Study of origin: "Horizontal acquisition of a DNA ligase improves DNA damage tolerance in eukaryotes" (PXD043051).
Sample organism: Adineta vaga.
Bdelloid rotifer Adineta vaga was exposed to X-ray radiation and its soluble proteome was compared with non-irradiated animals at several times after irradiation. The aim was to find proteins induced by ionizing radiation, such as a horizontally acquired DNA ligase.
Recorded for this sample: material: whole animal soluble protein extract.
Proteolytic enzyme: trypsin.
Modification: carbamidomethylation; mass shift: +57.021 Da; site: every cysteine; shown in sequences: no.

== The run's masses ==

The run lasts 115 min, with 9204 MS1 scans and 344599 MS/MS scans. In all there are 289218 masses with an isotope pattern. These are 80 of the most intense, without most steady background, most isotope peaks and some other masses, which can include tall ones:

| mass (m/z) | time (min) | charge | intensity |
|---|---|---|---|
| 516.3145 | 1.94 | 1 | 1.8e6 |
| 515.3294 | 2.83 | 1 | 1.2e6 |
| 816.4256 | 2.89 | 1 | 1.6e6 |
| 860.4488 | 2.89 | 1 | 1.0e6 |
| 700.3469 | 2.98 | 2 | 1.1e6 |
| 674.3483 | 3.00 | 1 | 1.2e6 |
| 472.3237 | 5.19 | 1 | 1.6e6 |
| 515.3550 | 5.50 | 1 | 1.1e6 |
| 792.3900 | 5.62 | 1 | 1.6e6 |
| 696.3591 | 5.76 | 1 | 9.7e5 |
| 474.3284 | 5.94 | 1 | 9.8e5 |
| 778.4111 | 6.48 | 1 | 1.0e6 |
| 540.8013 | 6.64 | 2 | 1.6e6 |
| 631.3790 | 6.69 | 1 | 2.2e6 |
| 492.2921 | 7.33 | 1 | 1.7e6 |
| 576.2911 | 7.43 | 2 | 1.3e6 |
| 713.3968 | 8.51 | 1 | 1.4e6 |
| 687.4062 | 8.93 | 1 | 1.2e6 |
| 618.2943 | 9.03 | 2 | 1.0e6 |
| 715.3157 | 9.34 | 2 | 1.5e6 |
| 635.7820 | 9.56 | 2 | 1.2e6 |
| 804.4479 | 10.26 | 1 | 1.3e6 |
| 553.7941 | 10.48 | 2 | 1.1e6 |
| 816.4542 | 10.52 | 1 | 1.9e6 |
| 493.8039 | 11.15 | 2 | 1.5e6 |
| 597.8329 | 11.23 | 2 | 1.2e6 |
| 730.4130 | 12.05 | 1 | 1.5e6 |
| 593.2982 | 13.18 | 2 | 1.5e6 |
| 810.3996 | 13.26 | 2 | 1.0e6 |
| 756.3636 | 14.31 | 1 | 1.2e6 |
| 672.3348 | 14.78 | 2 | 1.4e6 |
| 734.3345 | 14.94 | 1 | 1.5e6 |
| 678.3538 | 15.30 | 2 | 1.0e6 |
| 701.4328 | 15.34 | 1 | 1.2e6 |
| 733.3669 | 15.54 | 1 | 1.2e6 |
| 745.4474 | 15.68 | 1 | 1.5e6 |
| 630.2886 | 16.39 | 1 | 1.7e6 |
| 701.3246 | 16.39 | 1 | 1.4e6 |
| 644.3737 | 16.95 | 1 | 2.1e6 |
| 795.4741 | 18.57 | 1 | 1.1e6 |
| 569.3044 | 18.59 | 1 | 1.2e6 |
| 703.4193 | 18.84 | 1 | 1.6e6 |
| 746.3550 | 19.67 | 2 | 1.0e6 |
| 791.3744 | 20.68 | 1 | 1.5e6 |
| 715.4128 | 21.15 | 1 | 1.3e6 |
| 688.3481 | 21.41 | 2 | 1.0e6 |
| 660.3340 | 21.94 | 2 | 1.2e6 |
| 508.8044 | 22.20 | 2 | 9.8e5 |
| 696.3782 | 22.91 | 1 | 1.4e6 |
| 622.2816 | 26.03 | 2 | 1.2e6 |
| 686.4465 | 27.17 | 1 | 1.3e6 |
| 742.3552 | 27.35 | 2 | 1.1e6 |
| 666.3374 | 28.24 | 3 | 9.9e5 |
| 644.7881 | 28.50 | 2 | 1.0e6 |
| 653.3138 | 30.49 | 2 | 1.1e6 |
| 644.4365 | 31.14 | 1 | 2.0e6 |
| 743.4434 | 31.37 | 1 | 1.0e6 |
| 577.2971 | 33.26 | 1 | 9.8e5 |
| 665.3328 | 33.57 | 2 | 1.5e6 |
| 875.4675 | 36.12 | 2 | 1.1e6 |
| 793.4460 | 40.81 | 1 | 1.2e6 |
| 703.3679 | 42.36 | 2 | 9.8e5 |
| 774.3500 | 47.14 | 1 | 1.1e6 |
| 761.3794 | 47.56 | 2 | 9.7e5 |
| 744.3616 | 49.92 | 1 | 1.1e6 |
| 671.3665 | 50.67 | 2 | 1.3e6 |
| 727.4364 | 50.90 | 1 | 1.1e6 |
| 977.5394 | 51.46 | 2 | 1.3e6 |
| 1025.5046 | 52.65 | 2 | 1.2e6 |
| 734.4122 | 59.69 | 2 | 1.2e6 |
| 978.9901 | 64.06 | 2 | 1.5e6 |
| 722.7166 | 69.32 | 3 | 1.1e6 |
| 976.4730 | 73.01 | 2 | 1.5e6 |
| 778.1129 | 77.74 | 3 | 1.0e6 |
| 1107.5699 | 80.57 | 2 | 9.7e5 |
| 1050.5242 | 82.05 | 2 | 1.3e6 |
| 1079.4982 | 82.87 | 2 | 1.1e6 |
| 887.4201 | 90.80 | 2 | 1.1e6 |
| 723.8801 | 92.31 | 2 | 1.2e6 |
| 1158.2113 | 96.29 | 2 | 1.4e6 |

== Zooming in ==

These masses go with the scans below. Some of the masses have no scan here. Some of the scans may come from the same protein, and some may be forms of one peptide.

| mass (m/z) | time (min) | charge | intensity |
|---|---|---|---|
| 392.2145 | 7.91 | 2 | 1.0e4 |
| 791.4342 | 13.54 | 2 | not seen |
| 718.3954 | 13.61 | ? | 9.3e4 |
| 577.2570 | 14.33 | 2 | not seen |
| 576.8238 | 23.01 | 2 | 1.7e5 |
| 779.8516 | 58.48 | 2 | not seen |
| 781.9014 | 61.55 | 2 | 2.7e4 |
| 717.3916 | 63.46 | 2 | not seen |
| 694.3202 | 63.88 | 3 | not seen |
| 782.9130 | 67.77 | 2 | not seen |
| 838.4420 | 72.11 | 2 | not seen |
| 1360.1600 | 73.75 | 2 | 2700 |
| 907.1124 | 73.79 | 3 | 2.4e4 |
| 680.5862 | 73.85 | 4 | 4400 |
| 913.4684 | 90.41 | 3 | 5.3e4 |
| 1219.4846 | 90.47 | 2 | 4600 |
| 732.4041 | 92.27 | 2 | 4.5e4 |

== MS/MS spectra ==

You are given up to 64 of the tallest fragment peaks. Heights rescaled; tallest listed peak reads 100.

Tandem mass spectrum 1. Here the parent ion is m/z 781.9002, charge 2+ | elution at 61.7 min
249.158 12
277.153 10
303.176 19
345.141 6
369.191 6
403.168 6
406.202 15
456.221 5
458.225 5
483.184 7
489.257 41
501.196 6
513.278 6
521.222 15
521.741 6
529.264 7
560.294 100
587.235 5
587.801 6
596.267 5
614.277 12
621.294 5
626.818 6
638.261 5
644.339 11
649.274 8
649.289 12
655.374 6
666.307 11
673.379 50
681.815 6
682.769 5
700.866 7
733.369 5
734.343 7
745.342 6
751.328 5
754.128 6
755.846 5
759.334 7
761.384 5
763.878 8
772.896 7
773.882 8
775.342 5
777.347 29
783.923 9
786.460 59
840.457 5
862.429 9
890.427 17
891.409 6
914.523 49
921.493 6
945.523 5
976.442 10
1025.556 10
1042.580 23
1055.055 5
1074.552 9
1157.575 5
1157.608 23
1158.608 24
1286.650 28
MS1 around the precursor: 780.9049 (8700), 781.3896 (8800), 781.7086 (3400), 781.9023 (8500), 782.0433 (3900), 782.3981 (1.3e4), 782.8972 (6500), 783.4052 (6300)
Annotation: y_2 +QR at 303.176 | y_3 +W at 489.257 | y_4 +A at 560.294 | y_5 +L at 673.379 | y_6 +L at 786.460 | y_7 +Q at 914.523 | y_8 +Q at 1042.580 | y_9 +D at 1157.608 | y_10 +E at 1286.650 | b_2 +YI at 277.153 | b_3 +E at 406.202 | b_4 +D at 521.222 | b_5 +Q at 649.289 | b_6 +Q at 777.347 | b_7 +L at 890.427 | b_9 +LA at 1074.552 | y_8-17 at 1025.556 | y_8-17^2 at 513.278 | b_6-18 at 759.334 | a_2 at 249.158 | a_7 at 862.429 | parent-18^2 at 772.896 | internal EDQQ at 501.196 | y_9+i at 1158.608
Candidates:
1. YIEDQQLLAWQR (99%)
Protein: Mediator of RNA polymerase II transcription subunit 31 (BJG266_LOCUS36657, A0A815JKW5, Adineta steineri)

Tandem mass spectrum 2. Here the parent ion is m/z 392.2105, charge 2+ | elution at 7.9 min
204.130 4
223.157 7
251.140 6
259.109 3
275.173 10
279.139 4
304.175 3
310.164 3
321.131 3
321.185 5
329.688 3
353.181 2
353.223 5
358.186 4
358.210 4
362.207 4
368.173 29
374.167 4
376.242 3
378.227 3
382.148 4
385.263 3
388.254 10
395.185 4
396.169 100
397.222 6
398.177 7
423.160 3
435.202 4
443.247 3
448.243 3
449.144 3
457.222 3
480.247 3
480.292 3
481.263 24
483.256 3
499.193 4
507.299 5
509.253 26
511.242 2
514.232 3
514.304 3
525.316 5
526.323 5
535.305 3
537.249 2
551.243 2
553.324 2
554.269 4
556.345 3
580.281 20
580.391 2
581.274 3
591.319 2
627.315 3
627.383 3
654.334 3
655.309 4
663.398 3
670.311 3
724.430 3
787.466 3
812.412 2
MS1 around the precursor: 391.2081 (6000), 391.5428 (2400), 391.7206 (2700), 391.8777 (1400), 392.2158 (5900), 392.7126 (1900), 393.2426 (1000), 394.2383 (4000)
Annotation: y_3 +AGK at 275.173 | y_4 +L at 388.254 | y_5 +H at 525.316 | b_2 +[Gln->pyro-Glu]-QF at 259.109 | b_3 +H at 396.169 | b_4 +L at 509.253 | a_3 at 368.173
Candidates:
1. [Gln->pyro-Glu]-QFHLAGK (85%)
2. another sequence or form (15%)
Protein: glutathione transferase (BJG266_LOCUS42869, A0A815T0A9, Adineta steineri)

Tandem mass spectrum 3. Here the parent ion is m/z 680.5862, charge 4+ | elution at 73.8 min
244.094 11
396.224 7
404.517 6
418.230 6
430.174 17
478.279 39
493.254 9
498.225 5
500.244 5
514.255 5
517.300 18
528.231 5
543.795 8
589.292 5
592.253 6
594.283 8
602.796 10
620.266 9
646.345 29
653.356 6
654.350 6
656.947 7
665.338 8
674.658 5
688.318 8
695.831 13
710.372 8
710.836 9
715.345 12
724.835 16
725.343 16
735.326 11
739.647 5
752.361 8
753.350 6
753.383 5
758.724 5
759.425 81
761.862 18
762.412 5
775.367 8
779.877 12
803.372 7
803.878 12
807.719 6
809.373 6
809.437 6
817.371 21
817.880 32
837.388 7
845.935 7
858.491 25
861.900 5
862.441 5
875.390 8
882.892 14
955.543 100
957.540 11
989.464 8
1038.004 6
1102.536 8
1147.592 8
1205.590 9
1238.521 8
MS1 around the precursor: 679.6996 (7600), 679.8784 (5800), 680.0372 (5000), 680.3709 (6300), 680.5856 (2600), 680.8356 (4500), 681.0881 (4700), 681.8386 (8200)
Annotation: y_4 at 418.230 | y_5 +V at 517.300 | y_6 +E at 646.345 | y_7 +L at 759.425 | y_8 +V at 858.491 | y_9 +P at 955.543 | y_9^2 at 478.279 | y_10^2 +M at 543.795 | b_2 +DQ at 244.094 | b_3 +W at 430.174 | b_6 +PAH at 735.326 | b_10 at 1238.521 | b_12^2 +PL at 724.835 | b_13^2 +G at 753.350 | b_14^2 +Q at 817.371 | b_15^2 +M at 882.892 | y_16-18^2 at 862.441 | internal PLGQ at 396.224 | internal PVLEVD at 653.356 | b_12^2+i at 725.343 | b_14^2+i at 817.880
Candidates:
1. DQWPAHKDEMPLGQMPVLEVDGVK (99%)
Protein: glutathione transferase (BJG266_LOCUS42869, A0A815T0A9, Adineta steineri)

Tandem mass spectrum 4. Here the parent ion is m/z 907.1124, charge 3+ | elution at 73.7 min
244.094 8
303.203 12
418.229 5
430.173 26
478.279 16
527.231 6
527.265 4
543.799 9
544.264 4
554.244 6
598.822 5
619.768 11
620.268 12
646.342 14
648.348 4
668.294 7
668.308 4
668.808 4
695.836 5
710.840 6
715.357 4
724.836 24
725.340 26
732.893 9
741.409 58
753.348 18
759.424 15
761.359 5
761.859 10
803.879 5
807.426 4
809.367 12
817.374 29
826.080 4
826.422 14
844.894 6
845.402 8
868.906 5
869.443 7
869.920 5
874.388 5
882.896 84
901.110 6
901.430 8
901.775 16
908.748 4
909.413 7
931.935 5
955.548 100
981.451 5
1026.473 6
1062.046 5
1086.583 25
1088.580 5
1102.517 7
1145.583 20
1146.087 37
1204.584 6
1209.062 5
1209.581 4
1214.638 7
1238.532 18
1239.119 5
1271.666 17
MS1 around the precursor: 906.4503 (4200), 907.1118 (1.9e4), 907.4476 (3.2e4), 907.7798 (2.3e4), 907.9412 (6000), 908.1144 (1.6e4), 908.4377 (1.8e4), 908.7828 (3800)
Same neutral mass as scan 3, in a different charge state and at about the same time. Recurring here: that scan's b_14^2, b_15^2, y_4, y_6, y_7, y_9, y_9^2 and y_10^2.
Annotation: y_3 +GVK at 303.203 | y_4 +D at 418.229 | y_6 +EV at 646.342 | y_7 +L at 759.424 | y_9 +PV at 955.548 | y_9^2 at 478.279 | y_10 +M at 1086.583 | y_10^2 at 543.799 | y_11 +Q at 1214.638 | y_12 +G at 1271.666 | y_14^2 +PL at 741.409 | y_21^2 at 1145.583 | y_22^3 +W at 826.080 | b_2 +DQ at 244.094 | b_3 +W at 430.173 | b_4 +P at 527.231 | b_9^2 at 554.244 | b_10 +M at 1238.532 | b_10^2 at 619.768 | b_11^2 +P at 668.294 | b_12^2 +L at 724.836 | b_13^2 +G at 753.348 | b_14^2 +Q at 817.374 | b_15^2 +M at 882.896 | b_21^2 at 1209.062 | y_11-18^2 at 598.822 | y_14-17^2 at 732.893 | b_7-18 at 845.402 | b_15-17^2 at 874.388 | parent-18^3 at 901.110 | parent-17^3 at 901.430 | internal PLGQM at 527.265 | b_10^2+i at 620.268 | b_12^2+i at 725.340 | y_21^2+i at 1146.087
Candidates:
1. DQWPAHKDEMPLGQMPVLEVDGVK (99%)
Protein: glutathione transferase (BJG266_LOCUS42869, A0A815T0A9, Adineta steineri)

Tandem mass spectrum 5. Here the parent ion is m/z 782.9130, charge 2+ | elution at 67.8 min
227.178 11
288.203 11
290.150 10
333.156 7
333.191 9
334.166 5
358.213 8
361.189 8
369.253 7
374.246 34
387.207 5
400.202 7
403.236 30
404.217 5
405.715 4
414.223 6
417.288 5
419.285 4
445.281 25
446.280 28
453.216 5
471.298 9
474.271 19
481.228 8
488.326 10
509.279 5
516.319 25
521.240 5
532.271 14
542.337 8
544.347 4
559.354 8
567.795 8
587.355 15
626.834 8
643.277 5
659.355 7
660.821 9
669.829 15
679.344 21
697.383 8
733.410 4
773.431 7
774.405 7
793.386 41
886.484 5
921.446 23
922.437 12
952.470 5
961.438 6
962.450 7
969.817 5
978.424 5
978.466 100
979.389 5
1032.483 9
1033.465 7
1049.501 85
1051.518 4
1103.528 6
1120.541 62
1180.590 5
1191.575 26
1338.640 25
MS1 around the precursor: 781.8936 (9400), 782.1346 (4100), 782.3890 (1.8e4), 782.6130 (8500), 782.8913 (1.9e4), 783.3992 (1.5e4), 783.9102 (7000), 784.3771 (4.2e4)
Annotation: y_2 +IR at 288.203 | y_3 +D at 403.236 | y_4 +E at 532.271 | y_5 +F at 679.344 | y_6 +N at 793.386 | y_7 +Q at 921.446 | y_8 +G at 978.466 | y_9 +A at 1049.501 | y_10 +A at 1120.541 | y_11 +A at 1191.575 | y_12 +F at 1338.640 | y_12^2 at 669.829 | b_2 +LI at 227.178 | b_3 +F at 374.246 | b_4 +A at 445.281 | b_5 +A at 516.319 | b_6 +A at 587.355 | b_9 +GQN at 886.484 | y_8-17 at 961.438 | y_8-17^2 at 481.228 | y_9-17 at 1032.483 | y_10-17 at 1103.528 | y_12-18^2 at 660.821 | a_4 at 417.288 | a_5 at 488.326 | parent-17^2 at 774.405 | internal FAA at 290.150 | internal FAAA at 361.189 | y_8-17+i at 962.450
Candidates:
1. LIFAAAGQNFEDIR (99%)
Protein: a variant or close relative of glutathione transferase (BJG266_LOCUS42869, A0A815T0A9, Adineta steineri)

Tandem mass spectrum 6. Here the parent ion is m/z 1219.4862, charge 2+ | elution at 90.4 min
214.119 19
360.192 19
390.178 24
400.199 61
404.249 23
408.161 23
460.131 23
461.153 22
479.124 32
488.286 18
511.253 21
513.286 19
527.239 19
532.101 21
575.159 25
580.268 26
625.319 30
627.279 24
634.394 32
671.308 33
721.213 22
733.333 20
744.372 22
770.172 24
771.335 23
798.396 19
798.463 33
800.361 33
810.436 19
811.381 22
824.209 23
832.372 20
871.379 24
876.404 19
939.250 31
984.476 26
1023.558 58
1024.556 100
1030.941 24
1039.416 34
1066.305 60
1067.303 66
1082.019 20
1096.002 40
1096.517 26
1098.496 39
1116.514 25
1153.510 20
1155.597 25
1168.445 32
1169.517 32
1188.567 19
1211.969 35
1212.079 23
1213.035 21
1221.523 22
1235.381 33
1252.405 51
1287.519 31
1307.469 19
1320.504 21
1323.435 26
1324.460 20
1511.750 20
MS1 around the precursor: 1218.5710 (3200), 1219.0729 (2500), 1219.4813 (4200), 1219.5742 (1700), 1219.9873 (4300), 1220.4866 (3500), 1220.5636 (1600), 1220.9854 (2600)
Annotation: y_4 at 479.124 | y_9 at 1066.305 | y_11 +SV at 1252.405 | y_12 +A at 1323.435 | b_3 +WNV at 400.199 | b_4 +L at 513.286 | b_7 +QDD at 871.379 | b_8 +L at 984.476 | y_11-17 at 1235.381 | b_9-17 at 1098.496 | b_10-17 at 1169.517 | internal DNS[Formyl]D at 460.131 | y_9+i at 1067.303
Candidates:
1. WNVLQDDLMASVQDNS[Formyl]DDDDD (35%)
2. another sequence or form (65%)
Protein: MsrB domain-containing protein (XAT740_LOCUS30770, A0A815GDZ3, Adineta ricciae), if the peptide is right

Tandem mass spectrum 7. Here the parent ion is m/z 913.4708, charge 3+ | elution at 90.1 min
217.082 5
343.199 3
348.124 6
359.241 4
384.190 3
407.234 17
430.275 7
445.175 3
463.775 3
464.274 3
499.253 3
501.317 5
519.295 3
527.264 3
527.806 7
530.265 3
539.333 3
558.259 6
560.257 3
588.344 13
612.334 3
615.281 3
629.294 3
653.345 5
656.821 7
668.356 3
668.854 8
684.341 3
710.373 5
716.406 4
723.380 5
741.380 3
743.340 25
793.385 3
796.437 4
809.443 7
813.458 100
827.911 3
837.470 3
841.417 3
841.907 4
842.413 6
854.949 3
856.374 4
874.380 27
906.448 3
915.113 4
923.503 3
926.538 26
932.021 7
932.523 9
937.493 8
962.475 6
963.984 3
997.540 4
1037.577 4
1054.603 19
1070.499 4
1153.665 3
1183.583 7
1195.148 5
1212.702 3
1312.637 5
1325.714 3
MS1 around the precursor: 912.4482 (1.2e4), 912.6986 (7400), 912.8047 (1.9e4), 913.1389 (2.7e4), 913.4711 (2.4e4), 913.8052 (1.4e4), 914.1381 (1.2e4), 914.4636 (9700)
Annotation: y_3 +IAR at 359.241 | y_4 +A at 430.275 | y_5 +A at 501.317 | y_6 +S at 588.344 | y_7 +Q at 716.406 | y_8 +P at 813.458 | y_8^2 at 407.234 | y_9 +L at 926.538 | y_9^2 at 463.775 | y_10 +Q at 1054.603 | y_10^2 at 527.806 | y_11 +V at 1153.665 | y_13 +DG at 1325.714 | y_18^2 at 932.021 | b_15^2 at 793.385 | y_8-17 at 796.437 | y_10-17 at 1037.577 | y_10-17^2 at 519.295 | y_18-17^2 at 923.503 | internal SAAI at 343.199 | internal PQSA at 384.190 | y_9^2+i at 464.274 | y_18^2+i at 932.523
Candidates:
1. GEM[Oxidation]PLGKM[Oxidation]PVLEVDGVQLPQSAAIAR (90%)
Protein: a variant or close relative of glutathione transferase (BJG266_LOCUS42869, A0A815T0A9, Adineta steineri)

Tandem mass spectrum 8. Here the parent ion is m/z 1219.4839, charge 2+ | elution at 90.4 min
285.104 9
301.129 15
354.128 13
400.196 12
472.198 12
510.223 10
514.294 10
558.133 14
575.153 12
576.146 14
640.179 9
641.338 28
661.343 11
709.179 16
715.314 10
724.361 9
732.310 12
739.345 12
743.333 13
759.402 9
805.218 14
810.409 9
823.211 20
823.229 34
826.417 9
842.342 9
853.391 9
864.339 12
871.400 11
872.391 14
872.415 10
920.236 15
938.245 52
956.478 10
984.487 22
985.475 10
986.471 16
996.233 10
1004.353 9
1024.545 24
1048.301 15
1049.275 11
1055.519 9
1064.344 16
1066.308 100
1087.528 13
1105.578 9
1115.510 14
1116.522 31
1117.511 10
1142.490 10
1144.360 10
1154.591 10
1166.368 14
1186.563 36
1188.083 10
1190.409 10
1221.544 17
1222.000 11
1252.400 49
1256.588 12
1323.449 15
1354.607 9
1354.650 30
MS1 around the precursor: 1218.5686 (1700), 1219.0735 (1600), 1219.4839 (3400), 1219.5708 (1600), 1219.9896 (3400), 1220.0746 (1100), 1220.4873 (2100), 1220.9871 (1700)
Annotation: y_6 at 709.179 | y_7 +N at 823.229 | y_8 +D at 938.245 | y_9 +Q at 1066.308 | y_11 +SV at 1252.400 | y_12 +A at 1323.449 | b_2 +WN at 301.129 | b_3 +V at 400.196 | b_5 +LQ at 641.338 | b_7 +DD at 871.400 | b_8 +L at 984.487 | b_9 +M at 1115.510 | b_10 +A at 1186.563 | y_5-18 at 576.146 | y_7-18 at 805.218 | y_8-18 at 920.236 | y_9-18 at 1048.301 | y_9-17 at 1049.275 | b_6-17 at 739.345 | b_7-18 at 853.391 | b_12-18 at 1354.650 | a_8 at 956.478 | a_9 at 1087.528
Candidates:
1. WNVLQDDLMASVQDNS[Formyl]DDDDD (85%)
2. another sequence or form (15%)
Protein: MsrB domain-containing protein (XAT740_LOCUS30770, A0A815GDZ3, Adineta ricciae)

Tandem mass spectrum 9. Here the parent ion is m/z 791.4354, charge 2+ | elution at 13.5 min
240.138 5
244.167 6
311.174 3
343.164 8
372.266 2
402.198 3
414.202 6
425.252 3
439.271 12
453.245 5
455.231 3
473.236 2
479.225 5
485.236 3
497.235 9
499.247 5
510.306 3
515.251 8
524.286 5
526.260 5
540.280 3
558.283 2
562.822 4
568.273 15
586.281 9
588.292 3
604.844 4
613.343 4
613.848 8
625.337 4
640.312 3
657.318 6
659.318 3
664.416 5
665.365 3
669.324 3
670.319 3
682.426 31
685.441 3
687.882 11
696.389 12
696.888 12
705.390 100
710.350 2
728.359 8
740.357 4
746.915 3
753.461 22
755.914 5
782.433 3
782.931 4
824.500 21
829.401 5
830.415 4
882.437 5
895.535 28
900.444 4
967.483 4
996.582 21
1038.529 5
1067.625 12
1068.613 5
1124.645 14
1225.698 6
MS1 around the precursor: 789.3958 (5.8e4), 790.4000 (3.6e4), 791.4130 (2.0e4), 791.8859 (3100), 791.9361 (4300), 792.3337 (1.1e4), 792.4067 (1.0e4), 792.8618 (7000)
Annotation: nothing assigned
Candidates: unassigned

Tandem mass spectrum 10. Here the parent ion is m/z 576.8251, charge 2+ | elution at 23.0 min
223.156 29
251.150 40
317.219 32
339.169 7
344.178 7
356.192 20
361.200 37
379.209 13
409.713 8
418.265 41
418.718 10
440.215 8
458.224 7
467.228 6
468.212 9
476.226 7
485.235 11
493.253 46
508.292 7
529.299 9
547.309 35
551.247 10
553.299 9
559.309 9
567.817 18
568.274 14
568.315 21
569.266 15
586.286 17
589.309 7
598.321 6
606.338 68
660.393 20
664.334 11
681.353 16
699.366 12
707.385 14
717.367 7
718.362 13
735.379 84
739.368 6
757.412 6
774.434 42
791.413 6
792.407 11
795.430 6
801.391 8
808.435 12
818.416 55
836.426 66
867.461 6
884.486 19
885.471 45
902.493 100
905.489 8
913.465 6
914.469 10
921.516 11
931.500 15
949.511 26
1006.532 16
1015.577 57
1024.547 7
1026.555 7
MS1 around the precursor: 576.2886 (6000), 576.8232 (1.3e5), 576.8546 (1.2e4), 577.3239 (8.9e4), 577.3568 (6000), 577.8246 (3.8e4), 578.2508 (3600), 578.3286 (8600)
Annotation: y_3 +LGK at 317.219 | y_4 +T at 418.265 | y_5 +E at 547.309 | y_6 +L at 660.393 | y_7 +N at 774.434 | y_8 +Q at 902.493 | y_9 +L at 1015.577 | y_9^2 at 508.292 | b_2 +HL at 251.150 | b_3 +Q at 379.209 | b_4 +N at 493.253 | b_5 +L at 606.338 | b_6 +E at 735.379 | b_7 +T at 836.426 | b_7^2 at 418.718 | b_8 +L at 949.511 | b_9 +G at 1006.532 | y_5-18 at 529.299 | y_7-17 at 757.412 | y_8-18 at 884.486 | y_8-17 at 885.471 | b_3-18 at 361.200 | b_4-17 at 476.226 | b_5-17 at 589.309 | b_6-18 at 717.367 | b_7-18 at 818.416 | b_7-18^2 at 409.713 | b_8-18 at 931.500 | a_2 at 223.156 | a_6 at 707.385 | a_7 at 808.435 | a_8 at 921.516 | parent-18^2 at 567.817 | parent-17^2 at 568.315 | internal LQN at 356.192 | internal NLET at 458.224 | internal QNLE at 485.235
Candidates:
1. HLQNLETLGK (99%)
Protein: glutathione transferase (BJG266_LOCUS42869, A0A815T0A9, Adineta steineri)

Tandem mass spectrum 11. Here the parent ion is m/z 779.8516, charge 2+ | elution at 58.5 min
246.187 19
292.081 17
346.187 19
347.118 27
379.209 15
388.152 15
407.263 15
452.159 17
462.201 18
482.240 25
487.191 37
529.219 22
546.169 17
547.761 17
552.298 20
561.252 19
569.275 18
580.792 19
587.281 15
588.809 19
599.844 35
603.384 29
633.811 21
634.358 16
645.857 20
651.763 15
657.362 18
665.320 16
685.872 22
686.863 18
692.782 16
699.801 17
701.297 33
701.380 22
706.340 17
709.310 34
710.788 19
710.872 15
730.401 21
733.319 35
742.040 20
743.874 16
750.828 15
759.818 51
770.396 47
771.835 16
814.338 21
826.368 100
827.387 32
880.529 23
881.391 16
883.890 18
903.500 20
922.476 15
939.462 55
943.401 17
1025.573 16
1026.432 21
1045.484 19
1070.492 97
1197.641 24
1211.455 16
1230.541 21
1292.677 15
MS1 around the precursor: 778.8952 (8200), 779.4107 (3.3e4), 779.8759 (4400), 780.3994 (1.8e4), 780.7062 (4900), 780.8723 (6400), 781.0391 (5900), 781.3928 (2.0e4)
Annotation: y_4 at 569.275 | y_6 +EQ at 826.368 | y_7 +I at 939.462 | y_8 +M at 1070.492 | y_9 +C at 1230.541 | b_6 at 733.319 | y_10-18^2 at 699.801 | internal QCY at 452.159
Candidates:
1. AAWCMIEQCYVK (90%)
Protein: DRBM domain-containing protein (EDS130_LOCUS2438, A0A815G9T8, Adineta ricciae)

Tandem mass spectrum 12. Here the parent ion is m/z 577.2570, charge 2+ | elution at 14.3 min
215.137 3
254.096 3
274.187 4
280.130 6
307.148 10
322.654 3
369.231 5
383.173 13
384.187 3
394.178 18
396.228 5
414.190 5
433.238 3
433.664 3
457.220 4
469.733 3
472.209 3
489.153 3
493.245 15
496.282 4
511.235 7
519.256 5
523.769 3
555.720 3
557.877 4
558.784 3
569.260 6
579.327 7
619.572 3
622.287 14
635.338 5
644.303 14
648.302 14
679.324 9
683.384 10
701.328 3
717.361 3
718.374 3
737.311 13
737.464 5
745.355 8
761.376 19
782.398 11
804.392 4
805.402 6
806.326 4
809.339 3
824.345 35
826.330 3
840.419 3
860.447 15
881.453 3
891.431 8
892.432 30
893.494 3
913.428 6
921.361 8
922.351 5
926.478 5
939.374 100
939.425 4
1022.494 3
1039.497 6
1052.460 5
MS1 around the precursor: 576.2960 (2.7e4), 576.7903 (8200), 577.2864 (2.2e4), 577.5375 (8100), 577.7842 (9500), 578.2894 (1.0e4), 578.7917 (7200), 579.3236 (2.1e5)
Annotation: y_2 +CK at 307.148 | y_3 +S at 394.178 | y_4 +V at 493.245 | y_5 +E at 622.287 | y_6 +D at 737.311 | y_7 +S at 824.345 | y_8 +D at 939.374 | y_9 +I at 1052.460 | b_2 +TI at 215.137 | y_7-18 at 806.326 | y_8-18 at 921.361 | y_8-17 at 922.351
Candidates:
1. TIDSDEVSCK (99%)
Protein: MsrB domain-containing protein (XAT740_LOCUS30770, A0A815GDZ3, Adineta ricciae)

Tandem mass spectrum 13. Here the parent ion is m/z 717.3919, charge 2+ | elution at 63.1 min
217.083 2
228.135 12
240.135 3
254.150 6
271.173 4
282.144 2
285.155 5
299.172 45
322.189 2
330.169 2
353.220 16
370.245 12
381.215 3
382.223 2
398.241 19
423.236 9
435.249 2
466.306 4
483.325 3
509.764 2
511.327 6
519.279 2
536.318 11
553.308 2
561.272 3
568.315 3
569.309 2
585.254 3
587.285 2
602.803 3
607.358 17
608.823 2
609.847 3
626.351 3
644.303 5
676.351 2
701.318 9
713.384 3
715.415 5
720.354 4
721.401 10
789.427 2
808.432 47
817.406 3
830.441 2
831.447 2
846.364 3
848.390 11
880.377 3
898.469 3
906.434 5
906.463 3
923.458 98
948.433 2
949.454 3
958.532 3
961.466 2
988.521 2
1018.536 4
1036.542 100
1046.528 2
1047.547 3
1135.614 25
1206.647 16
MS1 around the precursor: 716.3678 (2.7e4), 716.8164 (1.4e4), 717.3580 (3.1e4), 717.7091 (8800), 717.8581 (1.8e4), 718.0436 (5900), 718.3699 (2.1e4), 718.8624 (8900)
Annotation: y_2 +FR at 322.189 | y_3 +T at 423.236 | y_4 +L at 536.318 | y_5 +A at 607.358 | y_6 +N at 721.401 | y_7 +S at 808.432 | y_8 +D at 923.458 | y_9 +I at 1036.542 | y_10 +V at 1135.614 | y_10^2 at 568.315 | y_11 +A at 1206.647 | b_2 +LN at 228.135 | b_3 +A at 299.172 | b_4 +V at 398.241 | b_5 +I at 511.327 | b_6 +D at 626.351 | b_7 +S at 713.384 | b_9 +NA at 898.469 | y_8-17 at 906.434 | y_9-18 at 1018.536 | y_9-18^2 at 509.764 | b_3-17 at 282.144 | b_4-17 at 381.215 | a_3 at 271.173 | a_4 at 370.245 | internal NAV at 285.155
Candidates:
1. LNAVIDSNALTFR (99%)
Protein: Uncharacterized protein (EDS130_LOCUS10079, A0A814A4C0, Adineta ricciae)

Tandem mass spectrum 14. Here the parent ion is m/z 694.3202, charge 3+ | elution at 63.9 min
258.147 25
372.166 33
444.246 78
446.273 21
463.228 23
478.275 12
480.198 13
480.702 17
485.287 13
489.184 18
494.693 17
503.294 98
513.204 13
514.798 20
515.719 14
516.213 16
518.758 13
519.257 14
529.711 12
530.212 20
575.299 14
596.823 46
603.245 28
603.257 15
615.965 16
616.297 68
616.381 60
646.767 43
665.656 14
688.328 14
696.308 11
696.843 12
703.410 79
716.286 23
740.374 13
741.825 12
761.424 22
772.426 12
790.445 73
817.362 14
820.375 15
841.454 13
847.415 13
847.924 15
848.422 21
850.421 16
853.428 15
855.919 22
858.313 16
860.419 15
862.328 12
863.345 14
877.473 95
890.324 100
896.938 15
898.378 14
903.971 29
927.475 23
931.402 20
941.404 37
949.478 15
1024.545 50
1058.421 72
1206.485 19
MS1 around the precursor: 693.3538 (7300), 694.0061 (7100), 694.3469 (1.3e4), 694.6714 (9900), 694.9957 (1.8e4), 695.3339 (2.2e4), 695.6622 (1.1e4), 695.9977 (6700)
Annotation: y_4 at 446.273 | y_5 +G at 503.294 | y_6 +L at 616.381 | y_7 +S at 703.410 | y_8 +S at 790.445 | y_9 +S at 877.473 | y_10 +F at 1024.545 | y_12^2 +PA at 596.823 | y_5-18 at 485.287 | y_8-18 at 772.426 | parent-18^3 at 688.328 | internal SLG at 258.147
Candidates:
1. FNSHCGWPAFSSSLGTAVR (90%)
Protein: MsrB domain-containing protein (XAT740_LOCUS30770, A0A815GDZ3, Adineta ricciae)

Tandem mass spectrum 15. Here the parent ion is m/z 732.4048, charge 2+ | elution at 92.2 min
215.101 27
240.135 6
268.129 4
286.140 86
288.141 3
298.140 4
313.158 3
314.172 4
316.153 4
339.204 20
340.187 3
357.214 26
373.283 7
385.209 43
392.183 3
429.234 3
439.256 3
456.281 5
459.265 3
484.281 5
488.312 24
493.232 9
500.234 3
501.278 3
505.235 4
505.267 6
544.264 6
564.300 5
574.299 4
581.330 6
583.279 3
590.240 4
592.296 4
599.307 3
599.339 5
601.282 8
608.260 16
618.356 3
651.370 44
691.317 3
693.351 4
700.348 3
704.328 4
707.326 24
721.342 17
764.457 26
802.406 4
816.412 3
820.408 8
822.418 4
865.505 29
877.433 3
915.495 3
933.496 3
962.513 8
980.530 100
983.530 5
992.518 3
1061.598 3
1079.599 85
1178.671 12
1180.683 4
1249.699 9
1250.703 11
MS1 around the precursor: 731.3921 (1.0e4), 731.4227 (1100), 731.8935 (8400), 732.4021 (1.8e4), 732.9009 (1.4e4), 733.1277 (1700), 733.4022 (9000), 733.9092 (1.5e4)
Annotation: y_3 +LLK at 373.283 | y_4 +D at 488.312 | y_5 +Y at 651.370 | y_6 +I at 764.457 | y_7 +T at 865.505 | y_8 +D at 980.530 | y_9 +V at 1079.599 | y_10 +V at 1178.671 | y_11 +A at 1249.699 | b_2 +VD at 215.101 | b_3 +A at 286.140 | b_4 +V at 385.209 | b_5 +V at 484.281 | b_6 +D at 599.307 | b_7 +T at 700.348 | y_8-18 at 962.513 | y_9-18 at 1061.598 | y_10-17^2 at 581.330 | b_3-18 at 268.129 | a_4 at 357.214 | a_5 at 456.281 | internal VDT-18 at 298.140 | internal VVD at 314.172 | internal VDT at 316.153 | internal IYD at 392.183 | internal VDTI at 429.234 | internal DTIY at 493.232 | internal IYDL at 505.267 | y_11+i at 1250.703
Candidates:
1. VDAVVDTIYDLLK (50%)
2. VDAVVDTIYDILK (50%)
I/L variants: identical fragment masses.
Protein: glutathione transferase (BJG266_LOCUS42869, A0A815T0A9, Adineta steineri)

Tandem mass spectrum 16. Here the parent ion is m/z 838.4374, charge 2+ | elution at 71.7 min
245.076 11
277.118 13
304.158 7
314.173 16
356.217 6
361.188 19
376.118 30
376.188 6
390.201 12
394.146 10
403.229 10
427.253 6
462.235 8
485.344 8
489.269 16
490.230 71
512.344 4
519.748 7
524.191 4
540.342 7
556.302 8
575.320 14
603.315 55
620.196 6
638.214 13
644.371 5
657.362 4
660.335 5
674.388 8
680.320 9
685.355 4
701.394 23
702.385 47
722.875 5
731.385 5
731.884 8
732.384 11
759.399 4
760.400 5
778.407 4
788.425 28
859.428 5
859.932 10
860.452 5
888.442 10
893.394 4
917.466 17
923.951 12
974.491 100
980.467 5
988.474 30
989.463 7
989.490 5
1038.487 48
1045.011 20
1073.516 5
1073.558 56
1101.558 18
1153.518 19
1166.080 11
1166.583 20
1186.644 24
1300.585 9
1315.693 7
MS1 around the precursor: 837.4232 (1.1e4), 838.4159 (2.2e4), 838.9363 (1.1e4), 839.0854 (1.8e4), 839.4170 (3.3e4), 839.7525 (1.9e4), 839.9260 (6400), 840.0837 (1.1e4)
Annotation: y_2 +ER at 304.158 | y_3 +V at 403.229 | y_5 +QI at 644.371 | y_6 +G at 701.394 | y_7 +S at 788.425 | y_8 +E at 917.466 | y_9 +G at 974.491 | y_10 +V at 1073.558 | y_11 +I at 1186.644 | y_12 +E at 1315.693 | y_13^2 +F at 731.884 | b_3 +NVF at 361.188 | b_4 +E at 490.230 | b_5 +I at 603.315 | b_6 +V at 702.385 | b_7 +G at 759.399 | b_8 +E at 888.442 | y_13-18^2 at 722.875 | b_6-17 at 685.355 | a_4 at 462.235 | a_5 at 575.320 | a_6 at 674.388 | a_8 at 860.452 | internal FE at 277.118 | internal VFE at 376.188 | internal FEI at 390.201 | internal VFEI at 489.269 | y_13^2+i at 732.384
Candidates:
1. NVFEIVGESGQIVER (99%)
Protein: MsrB domain-containing protein (XAT740_LOCUS30770, A0A815GDZ3, Adineta ricciae)

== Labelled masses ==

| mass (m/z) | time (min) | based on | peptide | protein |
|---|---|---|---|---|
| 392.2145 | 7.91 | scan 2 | [Gln->pyro-Glu]-QFHLAGK | glutathione transferase (A0A815T0A9) |
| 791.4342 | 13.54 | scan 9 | unknown | - |
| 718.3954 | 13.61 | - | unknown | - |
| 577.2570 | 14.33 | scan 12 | TIDSDEVSCK | MsrB domain-containing protein (A0A815GDZ3) |
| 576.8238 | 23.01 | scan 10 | HLQNLETLGK | glutathione transferase (A0A815T0A9) |
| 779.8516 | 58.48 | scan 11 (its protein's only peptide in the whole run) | AAWCMIEQCYVK | DRBM domain-containing protein (A0A815G9T8) (rests on one peptide) |
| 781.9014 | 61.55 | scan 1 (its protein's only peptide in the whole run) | YIEDQQLLAWQR | Mediator of RNA polymerase II transcription subunit 31 (A0A815JKW5) (rests on one peptide) |
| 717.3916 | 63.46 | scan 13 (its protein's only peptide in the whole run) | LNAVIDSNALTFR | Uncharacterized protein (A0A814A4C0) (rests on one peptide) |
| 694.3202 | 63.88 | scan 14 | FNSHCGWPAFSSSLGTAVR | MsrB domain-containing protein (A0A815GDZ3) |
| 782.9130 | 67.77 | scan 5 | LIFAAAGQNFEDIR | a variant or close relative of glutathione transferase (A0A815T0A9) |
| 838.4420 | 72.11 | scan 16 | NVFEIVGESGQIVER | MsrB domain-containing protein (A0A815GDZ3) |
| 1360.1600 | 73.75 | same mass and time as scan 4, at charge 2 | DQWPAHKDEMPLGQMPVLEVDGVK | glutathione transferase (A0A815T0A9) |
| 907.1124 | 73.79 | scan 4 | DQWPAHKDEMPLGQMPVLEVDGVK | glutathione transferase (A0A815T0A9) |
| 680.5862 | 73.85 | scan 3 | DQWPAHKDEMPLGQMPVLEVDGVK | glutathione transferase (A0A815T0A9) |
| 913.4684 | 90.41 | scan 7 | GEM[Oxidation]PLGKM[Oxidation]PVLEVDGVQLPQSAAIAR | a variant or close relative of glutathione transferase (A0A815T0A9) |
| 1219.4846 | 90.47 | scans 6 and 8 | WNVLQDDLMASVQDNS[Formyl]DDDDD | MsrB domain-containing protein (A0A815GDZ3) |
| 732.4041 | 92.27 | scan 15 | VDAVVDTIYDLLK (I or L uncertain) | glutathione transferase (A0A815T0A9) |

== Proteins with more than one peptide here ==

- Scans 2, 3, 4, 5, 7, 10 and 15: 6 peptides of glutathione transferase (BJG266_LOCUS42869, A0A815T0A9, Adineta steineri) or of its close relatives.
- Scans 8, 12, 14 and 16: 4 peptides of MsrB domain-containing protein (XAT740_LOCUS30770, A0A815GDZ3, Adineta ricciae). These scans cover residues 73-91, 158-172, 273-282 and 303-323 of its 323 residues. Scan 6 may belong here too.